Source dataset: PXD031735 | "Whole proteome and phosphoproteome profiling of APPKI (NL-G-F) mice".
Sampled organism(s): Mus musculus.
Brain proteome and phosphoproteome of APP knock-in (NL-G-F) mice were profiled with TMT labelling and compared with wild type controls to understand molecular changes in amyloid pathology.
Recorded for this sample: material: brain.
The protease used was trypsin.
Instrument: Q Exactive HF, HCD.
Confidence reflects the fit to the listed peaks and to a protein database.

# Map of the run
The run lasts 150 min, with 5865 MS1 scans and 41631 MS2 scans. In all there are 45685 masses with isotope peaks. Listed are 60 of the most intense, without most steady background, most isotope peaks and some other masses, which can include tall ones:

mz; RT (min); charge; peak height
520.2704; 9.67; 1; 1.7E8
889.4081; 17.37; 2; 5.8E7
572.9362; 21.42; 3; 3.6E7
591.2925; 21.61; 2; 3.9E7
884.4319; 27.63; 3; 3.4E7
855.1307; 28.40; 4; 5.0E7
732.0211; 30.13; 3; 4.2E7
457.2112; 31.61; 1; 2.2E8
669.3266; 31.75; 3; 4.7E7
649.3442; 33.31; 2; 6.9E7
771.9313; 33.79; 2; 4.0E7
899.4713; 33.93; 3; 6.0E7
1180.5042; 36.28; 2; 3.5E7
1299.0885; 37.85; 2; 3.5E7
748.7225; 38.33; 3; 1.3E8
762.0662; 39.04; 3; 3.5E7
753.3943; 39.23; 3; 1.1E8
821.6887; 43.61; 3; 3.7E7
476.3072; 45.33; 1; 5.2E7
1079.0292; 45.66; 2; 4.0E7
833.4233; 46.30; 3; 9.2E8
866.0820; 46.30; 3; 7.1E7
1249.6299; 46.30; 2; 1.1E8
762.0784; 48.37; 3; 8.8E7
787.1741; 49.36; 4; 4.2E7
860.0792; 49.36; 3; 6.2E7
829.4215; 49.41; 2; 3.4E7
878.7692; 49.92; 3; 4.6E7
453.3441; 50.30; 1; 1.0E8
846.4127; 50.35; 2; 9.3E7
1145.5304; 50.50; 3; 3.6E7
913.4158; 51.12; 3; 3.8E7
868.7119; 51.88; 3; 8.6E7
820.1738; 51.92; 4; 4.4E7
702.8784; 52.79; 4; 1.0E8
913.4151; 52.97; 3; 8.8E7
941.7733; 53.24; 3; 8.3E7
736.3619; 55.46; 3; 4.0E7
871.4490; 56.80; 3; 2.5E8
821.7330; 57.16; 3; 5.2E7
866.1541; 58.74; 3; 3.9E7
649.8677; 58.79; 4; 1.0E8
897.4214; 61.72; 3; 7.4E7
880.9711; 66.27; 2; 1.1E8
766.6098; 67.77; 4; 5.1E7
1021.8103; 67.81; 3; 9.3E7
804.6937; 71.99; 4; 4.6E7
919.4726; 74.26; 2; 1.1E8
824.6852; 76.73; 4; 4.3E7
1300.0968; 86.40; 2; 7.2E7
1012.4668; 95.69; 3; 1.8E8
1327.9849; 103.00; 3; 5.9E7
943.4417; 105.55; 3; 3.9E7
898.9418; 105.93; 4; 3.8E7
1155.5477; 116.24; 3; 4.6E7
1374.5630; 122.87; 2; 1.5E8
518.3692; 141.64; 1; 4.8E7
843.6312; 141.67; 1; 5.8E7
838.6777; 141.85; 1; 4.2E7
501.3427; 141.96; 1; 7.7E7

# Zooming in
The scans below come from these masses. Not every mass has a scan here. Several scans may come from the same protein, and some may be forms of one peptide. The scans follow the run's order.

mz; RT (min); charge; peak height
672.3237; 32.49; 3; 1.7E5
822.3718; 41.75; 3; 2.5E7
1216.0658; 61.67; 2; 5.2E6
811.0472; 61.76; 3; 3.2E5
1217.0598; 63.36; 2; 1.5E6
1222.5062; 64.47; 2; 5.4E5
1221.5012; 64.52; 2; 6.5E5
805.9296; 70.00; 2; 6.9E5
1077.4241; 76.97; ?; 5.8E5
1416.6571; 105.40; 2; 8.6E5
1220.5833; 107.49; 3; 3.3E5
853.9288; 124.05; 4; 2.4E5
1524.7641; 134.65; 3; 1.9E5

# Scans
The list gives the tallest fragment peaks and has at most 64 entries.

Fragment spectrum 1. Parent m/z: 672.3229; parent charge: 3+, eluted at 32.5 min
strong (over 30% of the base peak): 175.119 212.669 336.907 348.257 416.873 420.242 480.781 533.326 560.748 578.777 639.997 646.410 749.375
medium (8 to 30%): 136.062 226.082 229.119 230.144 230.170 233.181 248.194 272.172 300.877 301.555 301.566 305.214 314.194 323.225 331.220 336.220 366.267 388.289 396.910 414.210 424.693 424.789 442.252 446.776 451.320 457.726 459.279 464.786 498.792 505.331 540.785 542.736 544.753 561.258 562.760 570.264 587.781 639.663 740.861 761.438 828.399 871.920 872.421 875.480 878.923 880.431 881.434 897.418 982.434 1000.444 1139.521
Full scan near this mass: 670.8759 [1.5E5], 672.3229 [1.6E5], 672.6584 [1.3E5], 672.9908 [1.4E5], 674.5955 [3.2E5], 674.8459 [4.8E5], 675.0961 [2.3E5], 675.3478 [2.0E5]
Best hit: [TMTpro]-DLLDNQS[Phospho]QEEQRR - firm
Fragment assignments: y1 = 175.12; y3^2 = 230.14; cleaved tag = 305.21; y2-NH3 = 314.19; y2 = 331.22; y6-H2O^2 = 414.21; b1 = 420.24; y3-NH3 = 442.25; y7-H3PO4^2 = 457.73; y3 = 459.28; a2 = 505.33; b2 = 533.33; y9-H3PO4^2 = 578.78; precursor-H3PO4^3 = 639.66; precursor-H3PO4^3+i = 640.00; b3 = 646.41; y12-H3PO4^2 = 749.38; b4 = 761.44; y6-NH3 = 828.40; b5 = 875.48

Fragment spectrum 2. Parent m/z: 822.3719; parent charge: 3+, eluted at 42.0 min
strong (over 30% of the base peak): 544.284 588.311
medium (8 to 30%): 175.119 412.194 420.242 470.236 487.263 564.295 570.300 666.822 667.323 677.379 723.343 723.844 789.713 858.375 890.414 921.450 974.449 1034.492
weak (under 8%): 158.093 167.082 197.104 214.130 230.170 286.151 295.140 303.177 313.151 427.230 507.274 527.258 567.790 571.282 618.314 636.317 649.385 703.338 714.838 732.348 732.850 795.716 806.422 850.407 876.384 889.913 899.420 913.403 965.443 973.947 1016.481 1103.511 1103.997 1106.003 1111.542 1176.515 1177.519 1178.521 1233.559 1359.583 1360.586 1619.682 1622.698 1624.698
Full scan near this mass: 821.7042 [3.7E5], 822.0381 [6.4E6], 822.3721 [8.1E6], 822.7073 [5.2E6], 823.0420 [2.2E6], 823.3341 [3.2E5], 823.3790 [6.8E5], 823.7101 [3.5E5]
Best hit: [TMTpro]-DSGLEDGRES[Phospho]PSFDTPSQR at M+1 - good
Fragment assignments: y1-NH3 = 158.09; y1 = 175.12; int. GR = 214.13; y2-NH3 = 286.15; int. PSQ-H2O = 295.14; y2 = 303.18; int. PSQ = 313.15; b1 = 420.24; y4-NH3 = 470.24; y4 = 487.26; b2 = 507.27; b3 = 564.30; b8^2 = 567.79; y5-H2O = 570.30; y5-NH3 = 571.28; y5 = 588.31; a4 = 649.39; b10-H3PO4^2 = 666.82; b10-H3PO4^2+i = 667.32; b4 = 677.38; y6 = 703.34; y13-H3PO4^2 = 723.34; y13-H3PO4^2+i = 723.84; b5 = 806.42; y7 = 850.41; b14-H3PO4^2 = 889.91; b14-H3PO4^2+i = 890.41; b6 = 921.45; y18-H3PO4^2 = 973.95; y18-H3PO4^2+i = 974.45; y9-H2O = 1016.48; y9 = 1034.49; y10-H3PO4 = 1103.51

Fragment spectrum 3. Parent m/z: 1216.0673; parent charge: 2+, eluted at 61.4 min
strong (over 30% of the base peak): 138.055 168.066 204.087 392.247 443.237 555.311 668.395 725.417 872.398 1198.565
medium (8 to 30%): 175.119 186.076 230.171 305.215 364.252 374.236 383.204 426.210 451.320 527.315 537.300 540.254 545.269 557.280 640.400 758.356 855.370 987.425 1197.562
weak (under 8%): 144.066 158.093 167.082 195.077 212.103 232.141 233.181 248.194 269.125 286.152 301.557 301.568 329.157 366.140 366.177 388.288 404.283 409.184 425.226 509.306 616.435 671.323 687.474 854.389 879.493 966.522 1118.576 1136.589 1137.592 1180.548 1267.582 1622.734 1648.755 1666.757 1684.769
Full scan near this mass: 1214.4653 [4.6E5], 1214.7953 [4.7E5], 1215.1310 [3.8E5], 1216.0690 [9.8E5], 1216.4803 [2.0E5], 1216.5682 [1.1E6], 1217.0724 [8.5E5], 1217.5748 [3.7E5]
Best hit: [TMTpro]-SYLGPGSTS[Phospho]PLDNSNNPNGR - fair; or [TMTpro]-SYLGPGST[Phospho]SPLDNSNNPNGR - speculative
The site of the modification is ambiguous.
Fragment assignments, assuming the first: y1-NH3 = 158.09; y1 = 175.12; int. NP = 212.10; y2 = 232.14; int. PNG = 269.13; cleaved tag = 305.22; y3-NH3 = 329.16; a1 = 364.25; b1 = 392.25; y4-H2O = 425.23; y4-NH3 = 426.21; y4 = 443.24; a2 = 527.32; b2-H2O = 537.30; y5-NH3 = 540.25; b2 = 555.31; y5 = 557.28; a3 = 640.40; b3 = 668.40; y6 = 671.32; b4 = 725.42; y7 = 758.36; y8-H2O = 854.39; y8-NH3 = 855.37; y8 = 872.40; b6 = 879.49; b7 = 966.52; y9 = 987.43; b9-H3PO4 = 1136.59; y11 = 1197.56; y11+i = 1198.57

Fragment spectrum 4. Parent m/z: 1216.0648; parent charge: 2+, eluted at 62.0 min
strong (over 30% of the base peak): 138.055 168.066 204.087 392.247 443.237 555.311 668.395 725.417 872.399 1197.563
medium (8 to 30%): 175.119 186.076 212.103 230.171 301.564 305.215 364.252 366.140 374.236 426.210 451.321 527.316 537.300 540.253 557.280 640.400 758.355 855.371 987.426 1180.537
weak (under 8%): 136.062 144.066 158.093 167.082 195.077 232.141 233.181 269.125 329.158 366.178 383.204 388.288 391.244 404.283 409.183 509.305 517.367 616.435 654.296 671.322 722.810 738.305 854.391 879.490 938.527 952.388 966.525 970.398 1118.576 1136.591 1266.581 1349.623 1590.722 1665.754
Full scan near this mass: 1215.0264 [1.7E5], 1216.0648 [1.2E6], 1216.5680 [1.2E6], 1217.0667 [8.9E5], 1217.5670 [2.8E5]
Best hit: [TMTpro]-SYLGPGSTS[Phospho]PLDNSNNPNGR - good
Fragment assignments: y1-NH3 = 158.09; y1 = 175.12; int. NP = 212.10; y2 = 232.14; int. PNG = 269.13; cleaved tag = 305.22; y3-NH3 = 329.16; a1 = 364.25; b1 = 392.25; y4-NH3 = 426.21; y4 = 443.24; a2 = 527.32; b2-H2O = 537.30; y5-NH3 = 540.25; b2 = 555.31; y5 = 557.28; a3 = 640.40; y6-NH3 = 654.30; b3 = 668.40; y6 = 671.32; b4 = 725.42; y7 = 758.36; y8-H2O = 854.39; y8-NH3 = 855.37; y8 = 872.40; b6 = 879.49; a7 = 938.53; b7 = 966.53; y9-NH3 = 970.40; y9 = 987.43; b9-H3PO4 = 1136.59; y11-NH3 = 1180.54; y11 = 1197.56; y12-H3PO4 = 1266.58; y17-H3PO4 = 1665.75

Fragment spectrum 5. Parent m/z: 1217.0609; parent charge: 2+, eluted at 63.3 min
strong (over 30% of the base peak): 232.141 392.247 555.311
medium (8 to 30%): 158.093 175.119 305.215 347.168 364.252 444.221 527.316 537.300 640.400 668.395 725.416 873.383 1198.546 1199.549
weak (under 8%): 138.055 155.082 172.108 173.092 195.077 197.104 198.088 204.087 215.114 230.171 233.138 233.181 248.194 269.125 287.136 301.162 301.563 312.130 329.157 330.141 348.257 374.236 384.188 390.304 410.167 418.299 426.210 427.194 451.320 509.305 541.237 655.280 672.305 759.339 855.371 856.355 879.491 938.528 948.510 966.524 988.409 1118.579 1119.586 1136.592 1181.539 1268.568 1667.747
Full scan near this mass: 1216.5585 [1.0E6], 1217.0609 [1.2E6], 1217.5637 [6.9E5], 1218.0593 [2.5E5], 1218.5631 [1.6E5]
Best hit: [TMTpro]-SYLGPGSTSPLDNS[Phospho]NNPN[Deamidated]GR at M+1 - fair
Fragment assignments: int. GP = 155.08; y1-NH3 = 158.09; y1 = 175.12; y2-NH3 = 215.11; y2 = 232.14; cleaved tag = 305.22; y3-H2O = 329.16; y3-NH3 = 330.14; y3 = 347.17; a1 = 364.25; b1 = 392.25; y4-H2O = 426.21; y4-NH3 = 427.19; y4 = 444.22; a2 = 527.32; b2-H2O = 537.30; y5-NH3 = 541.24; b2 = 555.31; a3 = 640.40; y6-NH3 = 655.28; b3 = 668.40; y6 = 672.31; b4 = 725.42; y8-H3PO4 = 855.37; b6 = 879.49; a7 = 938.53; b7-H2O = 948.51; b7 = 966.52; b9-H2O = 1136.59

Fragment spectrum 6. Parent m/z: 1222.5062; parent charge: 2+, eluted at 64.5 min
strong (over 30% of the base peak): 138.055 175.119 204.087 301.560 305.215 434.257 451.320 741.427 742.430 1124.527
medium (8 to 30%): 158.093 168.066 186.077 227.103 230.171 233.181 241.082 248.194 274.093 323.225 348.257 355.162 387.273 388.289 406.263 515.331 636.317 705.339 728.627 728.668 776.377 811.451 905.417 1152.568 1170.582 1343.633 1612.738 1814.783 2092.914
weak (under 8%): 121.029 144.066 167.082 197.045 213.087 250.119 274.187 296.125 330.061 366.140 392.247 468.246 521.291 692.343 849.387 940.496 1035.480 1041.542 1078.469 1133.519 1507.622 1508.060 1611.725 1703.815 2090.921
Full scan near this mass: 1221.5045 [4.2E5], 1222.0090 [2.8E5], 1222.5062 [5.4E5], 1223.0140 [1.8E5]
Best hit: [TMTpro]-ESDS[Phospho]AEGDETES[Phospho]PEQLVR at M+2 - fair; or [TMTpro]-ESDS[Phospho]AEGDET[Phospho]ESPEQLVR at M+2 - speculative; or [TMTpro]-ESDSAEGDET[Phospho]ES[Phospho]PEQLVR at M+2 - speculative
The site of the modification is ambiguous.
Fragment assignments, assuming the first: y1-NH3 = 158.09; y1 = 175.12; y2 = 274.19; cleaved tag = 305.22; int. PEQ = 355.16; y3 = 387.27; a1 = 406.26; b1 = 434.26; int. PEQL = 468.25; y4 = 515.33; b2 = 521.29; b3 = 636.32; b4-H3PO4 = 705.34; y6 = 741.43; y6+i = 742.43; b5-H3PO4 = 776.38; b6-H3PO4 = 905.42

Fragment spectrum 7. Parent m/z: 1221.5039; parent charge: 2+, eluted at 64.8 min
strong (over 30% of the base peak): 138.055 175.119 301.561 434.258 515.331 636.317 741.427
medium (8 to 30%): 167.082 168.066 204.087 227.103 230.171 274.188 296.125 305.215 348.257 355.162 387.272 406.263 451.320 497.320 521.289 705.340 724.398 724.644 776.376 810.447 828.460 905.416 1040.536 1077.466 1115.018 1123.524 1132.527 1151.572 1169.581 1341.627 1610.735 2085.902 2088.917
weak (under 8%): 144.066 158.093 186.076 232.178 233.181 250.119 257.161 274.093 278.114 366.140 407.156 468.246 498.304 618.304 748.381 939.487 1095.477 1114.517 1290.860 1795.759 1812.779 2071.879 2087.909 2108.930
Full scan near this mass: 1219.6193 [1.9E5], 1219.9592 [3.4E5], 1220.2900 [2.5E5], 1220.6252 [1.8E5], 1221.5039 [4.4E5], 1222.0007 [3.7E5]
Best hit: [TMTpro]-ESDS[Phospho]AEGDETES[Phospho]PEQLVR - good; or [TMTpro]-ESDS[Phospho]AEGDET[Phospho]ESPEQLVR - speculative
The site of the modification is ambiguous.
Fragment assignments, assuming the first: y1-NH3 = 158.09; y1 = 175.12; int. PE = 227.10; y2-NH3 = 257.16; y2 = 274.19; cleaved tag = 305.22; int. PEQ = 355.16; y3 = 387.27; a1 = 406.26; b1 = 434.26; int. PEQL = 468.25; y4-H2O = 497.32; y4-NH3 = 498.30; y4 = 515.33; b2 = 521.29; b3-H2O = 618.30; b3 = 636.32; b4-H3PO4 = 705.34; y6-NH3 = 724.40; y6 = 741.43; b5-H3PO4 = 776.38; y7-H3PO4 = 810.45; b6-H3PO4 = 905.42; y8-H3PO4 = 939.49; y9-H3PO4 = 1040.54; b8-H3PO4 = 1077.47; y10-H3PO4 = 1169.58; y12-H3PO4 = 1341.63

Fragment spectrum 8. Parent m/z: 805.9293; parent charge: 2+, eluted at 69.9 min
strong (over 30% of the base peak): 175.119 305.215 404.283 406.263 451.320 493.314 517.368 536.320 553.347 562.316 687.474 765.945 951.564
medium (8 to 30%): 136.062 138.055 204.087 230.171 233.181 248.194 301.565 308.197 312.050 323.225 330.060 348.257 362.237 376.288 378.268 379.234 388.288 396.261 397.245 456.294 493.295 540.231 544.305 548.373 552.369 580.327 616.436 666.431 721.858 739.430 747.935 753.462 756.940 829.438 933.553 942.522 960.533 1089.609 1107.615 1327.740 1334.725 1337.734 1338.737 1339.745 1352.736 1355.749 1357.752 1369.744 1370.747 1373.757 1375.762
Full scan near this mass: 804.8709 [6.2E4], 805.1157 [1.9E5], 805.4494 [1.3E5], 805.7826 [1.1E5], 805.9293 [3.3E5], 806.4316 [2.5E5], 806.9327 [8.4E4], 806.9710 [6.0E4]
Best hit: [TMTpro]-TSS[Phospho]PTSLPPLAR - good
Fragment assignments: y1 = 175.12; cleaved tag = 305.22; int. LPP = 308.20; a1 = 378.27; int. PPLA = 379.23; b1 = 406.26; y4 = 456.29; b2 = 493.30; y5-NH3 = 536.32; y5 = 553.35; b3-H3PO4 = 562.32; y6 = 666.43; y7 = 753.46; precursor-H3PO4^2 = 756.94; y9-H2O = 933.55; y9 = 951.56; b7-H3PO4 = 960.53; y11-H3PO4 = 1107.62

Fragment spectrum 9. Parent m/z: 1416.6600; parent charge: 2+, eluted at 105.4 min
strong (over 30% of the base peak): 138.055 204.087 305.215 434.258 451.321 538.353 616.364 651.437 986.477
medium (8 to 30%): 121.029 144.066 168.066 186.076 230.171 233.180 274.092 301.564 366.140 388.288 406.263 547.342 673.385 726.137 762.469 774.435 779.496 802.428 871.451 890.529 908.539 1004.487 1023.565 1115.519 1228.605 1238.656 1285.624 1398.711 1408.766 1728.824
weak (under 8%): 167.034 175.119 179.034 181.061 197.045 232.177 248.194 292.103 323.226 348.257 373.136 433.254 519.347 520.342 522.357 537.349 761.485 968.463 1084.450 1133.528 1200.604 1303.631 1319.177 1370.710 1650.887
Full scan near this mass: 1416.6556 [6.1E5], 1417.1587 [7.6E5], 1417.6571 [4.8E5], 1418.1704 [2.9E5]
Best hit: [TMTpro]-ELS[Phospho]GES[Phospho]DELGISQDEQLSK[TMTpro] - good; or [TMTpro]-ELS[Phospho]GESDELGIS[Phospho]QDEQLSK[TMTpro] - speculative
The site of the modification is ambiguous.
Fragment assignments, assuming the first: cleaved tag = 305.22; int. QDE = 373.14; a1 = 406.26; b1 = 434.26; y1 = 451.32; a2 = 519.35; y2-H2O = 520.34; y2 = 538.35; b2 = 547.34; b3-H3PO4 = 616.36; y3 = 651.44; b4-H3PO4 = 673.39; y4-H2O = 761.49; y4-NH3 = 762.47; y4 = 779.50; b5-H3PO4 = 802.43; y5-H2O = 890.53; y5 = 908.54; y6 = 1023.57; b7-H3PO4 = 1084.45; y8 = 1238.66; y10 = 1408.77; y12 = 1650.89

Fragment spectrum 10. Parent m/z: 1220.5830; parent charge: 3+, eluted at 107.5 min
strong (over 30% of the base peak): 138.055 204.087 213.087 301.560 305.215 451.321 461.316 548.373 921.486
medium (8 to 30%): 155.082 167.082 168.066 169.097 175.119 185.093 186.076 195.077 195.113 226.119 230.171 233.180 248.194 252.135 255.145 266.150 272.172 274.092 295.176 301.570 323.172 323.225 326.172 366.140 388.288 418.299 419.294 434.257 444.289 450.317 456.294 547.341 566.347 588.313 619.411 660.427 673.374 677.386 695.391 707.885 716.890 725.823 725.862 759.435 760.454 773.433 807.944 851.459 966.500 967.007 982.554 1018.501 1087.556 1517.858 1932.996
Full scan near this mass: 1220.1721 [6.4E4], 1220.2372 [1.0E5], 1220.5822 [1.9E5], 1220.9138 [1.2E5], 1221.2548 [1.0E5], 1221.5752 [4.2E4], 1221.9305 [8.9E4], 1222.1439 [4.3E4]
Best hit: [TMTpro]-RPPSQSLTSSSLS[Phospho]SPDIFDSPS[Phospho]PEEDK[TMTpro] at M+1 - speculative; or [TMTpro]-RPPSQSLTSSSLSSPDIFDS[Phospho]PS[Phospho]PEEDK[TMTpro] at M+1 - speculative; or [TMTpro]-RPPSQSLTSSSLSS[Phospho]PDIFDSPS[Phospho]PEEDK[TMTpro] at M+1 - speculative; or [TMTpro]-RPPSQSLTSSSLS[Phospho]SPDIFDS[Phospho]PSPEEDK[TMTpro] at M+1 - speculative
The site of the modification is ambiguous.
Fragment assignments, assuming the first: cleaved tag = 305.22; int. PDI = 326.17; y1 = 451.32; b1 = 461.32; y2 = 566.35; b10^2 = 673.37; y3-H2O = 677.39; y3 = 695.39; b11-H2O^2 = 707.89; b11^2 = 716.89; b12^2 = 773.43; b13-H3PO4^2 = 807.94; b14-H3PO4^2 = 851.46; y5 = 921.49; y7-H3PO4 = 1087.56

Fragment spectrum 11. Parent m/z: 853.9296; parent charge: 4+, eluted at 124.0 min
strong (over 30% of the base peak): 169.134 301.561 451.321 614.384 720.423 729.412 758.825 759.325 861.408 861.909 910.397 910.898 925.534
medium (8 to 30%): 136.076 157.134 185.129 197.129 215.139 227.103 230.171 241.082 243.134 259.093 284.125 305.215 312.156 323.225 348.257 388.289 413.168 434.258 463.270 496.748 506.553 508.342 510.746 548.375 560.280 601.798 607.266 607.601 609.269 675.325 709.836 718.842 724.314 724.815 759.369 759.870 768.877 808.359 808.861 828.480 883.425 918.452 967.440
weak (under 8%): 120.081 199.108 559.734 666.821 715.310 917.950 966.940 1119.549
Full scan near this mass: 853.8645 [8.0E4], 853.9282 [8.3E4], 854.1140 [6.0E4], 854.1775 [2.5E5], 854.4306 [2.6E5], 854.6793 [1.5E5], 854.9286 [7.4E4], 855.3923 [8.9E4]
Best hit: [TMTpro]-EHS[Phospho]NEHVTESVADLLALEEPVDYK[TMTpro] - firm
Fragment assignments: Y immonium = 136.08; int. LA-CO = 157.13; int. PV-CO = 169.13; int. LA = 185.13; int. PV = 197.13; int. EP-CO = 199.11; int. LE-CO = 215.14; int. EP = 227.10; int. EE-H2O = 241.08; int. LE = 243.13; int. EE = 259.09; cleaved tag = 305.22; int. PVD = 312.16; b1 = 434.26; y1 = 451.32; y5^2 = 463.27; b6-H3PO4^2 = 510.75; b6^2 = 559.73; b7-H3PO4^2 = 560.28; b13^3 = 607.27; b13^3+i = 607.60; b7^2 = 609.27; y2 = 614.38; b9-H3PO4^2 = 675.33; b9-H2O^2 = 715.31; b10-H3PO4^2 = 718.84; b9^2 = 724.31; b9^2+i = 724.82; y3 = 729.41; b10-H2O^2 = 758.83; b10-H2O^2+i = 759.33; b11-H2O^2 = 808.36; b11-H2O^2+i = 808.86; y4 = 828.48; b13-H3PO4^2 = 861.41; b13-H3PO4^2+i = 861.91; b5-H3PO4 = 883.43; b13^2 = 910.40; b13^2+i = 910.90; b14-H3PO4^2 = 917.95; b14-H3PO4^2+i = 918.45; y5 = 925.53; b14^2 = 966.94; b14^2+i = 967.44; b7-H3PO4 = 1119.55

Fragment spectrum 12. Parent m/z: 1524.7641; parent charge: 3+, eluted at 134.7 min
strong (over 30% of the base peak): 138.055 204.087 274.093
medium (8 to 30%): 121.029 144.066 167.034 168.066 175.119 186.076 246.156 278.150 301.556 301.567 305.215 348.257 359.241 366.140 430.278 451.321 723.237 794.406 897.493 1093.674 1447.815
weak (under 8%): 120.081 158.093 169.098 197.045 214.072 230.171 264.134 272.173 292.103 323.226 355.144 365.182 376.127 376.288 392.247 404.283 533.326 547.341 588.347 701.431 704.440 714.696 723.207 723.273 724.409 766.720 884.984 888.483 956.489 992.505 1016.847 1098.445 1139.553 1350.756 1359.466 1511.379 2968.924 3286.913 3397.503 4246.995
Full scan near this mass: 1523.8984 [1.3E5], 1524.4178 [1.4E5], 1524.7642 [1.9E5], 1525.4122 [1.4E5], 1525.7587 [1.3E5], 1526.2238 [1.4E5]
Best hit: [TMTpro]-VEC[Carbamidomethyl]TPTPIAPSM[Oxidation]LPAFS[Phospho]PAPPTPPTS[Phospho]PPC[Carbamidomethyl]PPVVLSAAIAR - speculative; or [TMTpro]-VEC[Carbamidomethyl]TPTPIAPSM[Oxidation]LPAFSPAPPT[Phospho]PPTS[Phospho]PPC[Carbamidomethyl]PPVVLSAAIAR - speculative; or [TMTpro]-VEC[Carbamidomethyl]TPTPIAPSM[Oxidation]LPAFS[Phospho]PAPPT[Phospho]PPTSPPC[Carbamidomethyl]PPVVLSAAIAR - speculative; or [TMTpro]-VEC[Carbamidomethyl]TPTPIAPS[Phospho]M[Oxidation]LPAFSPAPPTPPTS[Phospho]PPC[Carbamidomethyl]PPVVLSAAIAR - speculative
The site of the modification is ambiguous.
Fragment assignments, assuming the first: F immonium = 120.08; y1-NH3 = 158.09; y1 = 175.12; y2 = 246.16; cleaved tag = 305.22; int. PPC[Carbamidomethyl] = 355.14; y3 = 359.24; a1 = 376.29; b1 = 404.28; y4 = 430.28; b2 = 533.33; y11^2 = 547.34; y6 = 588.35; y7 = 701.43; y14^2 = 724.41; b4 = 794.41; b6 = 992.51; y11 = 1093.67; y13 = 1350.76; y14 = 1447.82

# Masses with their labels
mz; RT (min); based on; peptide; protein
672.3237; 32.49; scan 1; [TMTpro]-DLLDNQS[Phospho]QEEQRR; Eif4g3
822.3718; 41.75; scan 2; [TMTpro]-DSGLEDGRES[Phospho]PSFDTPSQR at M+1; Slc4a10
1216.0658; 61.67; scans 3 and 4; [TMTpro]-SYLGPGSTS[Phospho]PLDNSNNPNGR; Slc6a17
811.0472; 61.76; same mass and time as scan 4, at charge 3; [TMTpro]-SYLGPGSTS[Phospho]PLDNSNNPNGR; Slc6a17
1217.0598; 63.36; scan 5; [TMTpro]-SYLGPGSTSPLDNS[Phospho]NNPN[Deamidated]GR at M+1 (uncertain); Slc6a17, if the peptide is right
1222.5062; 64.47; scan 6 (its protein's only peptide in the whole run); [TMTpro]-ESDS[Phospho]AEGDETES[Phospho]PEQLVR at M+2 (site uncertain); Dennd1a (rests on one peptide)
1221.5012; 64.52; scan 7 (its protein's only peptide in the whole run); [TMTpro]-ESDS[Phospho]AEGDETES[Phospho]PEQLVR (site uncertain); Dennd1a (rests on one peptide)
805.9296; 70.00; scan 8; [TMTpro]-TSS[Phospho]PTSLPPLAR; Eif4g3
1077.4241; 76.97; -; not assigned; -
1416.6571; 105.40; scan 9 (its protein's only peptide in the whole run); [TMTpro]-ELS[Phospho]GES[Phospho]DELGISQDEQLSK[TMTpro] (site uncertain); Sh3kbp1 (rests on one peptide)
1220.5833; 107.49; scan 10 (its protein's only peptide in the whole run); [TMTpro]-RPPSQSLTSSSLS[Phospho]SPDIFDSPS[Phospho]PEEDK[TMTpro] at M+1 (site uncertain); Sh3kbp1 (rests on one peptide)
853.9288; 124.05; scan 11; [TMTpro]-EHS[Phospho]NEHVTESVADLLALEEPVDYK[TMTpro]; Slc6a17
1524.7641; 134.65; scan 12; [TMTpro]-VEC[Carbamidomethyl]TPTPIAPSM[Oxidation]LPAFS[Phospho]PAPPTPPTS[Phospho]PPC[Carbamidomethyl]PPVVLSAAIAR (only a guess); Eif4g3, if the peptide is right

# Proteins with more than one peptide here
- Scans 1 and 8: 2 peptides of Eukaryotic translation initiation factor 4 gamma 3 (Eif4g3, Q80XI3). These scans cover residues 265-276 and 1153-1165 of its 1579 residues. Scan 12 may belong here too.
- Scans 3, 4 and 11: 2 peptides of Sodium-dependent neutral amino acid transporter SLC6A17 (Slc6a17, Q8BJI1). These scans cover residues 11-34 and 693-712 of its 727 residues. Scan 5 may belong here too.
- Scans 9 and 10: 2 peptides of SH3 domain-containing kinase-binding protein 1 (Sh3kbp1, Q8R550). These scans cover residues 154-172 and 534-560 of its 709 residues.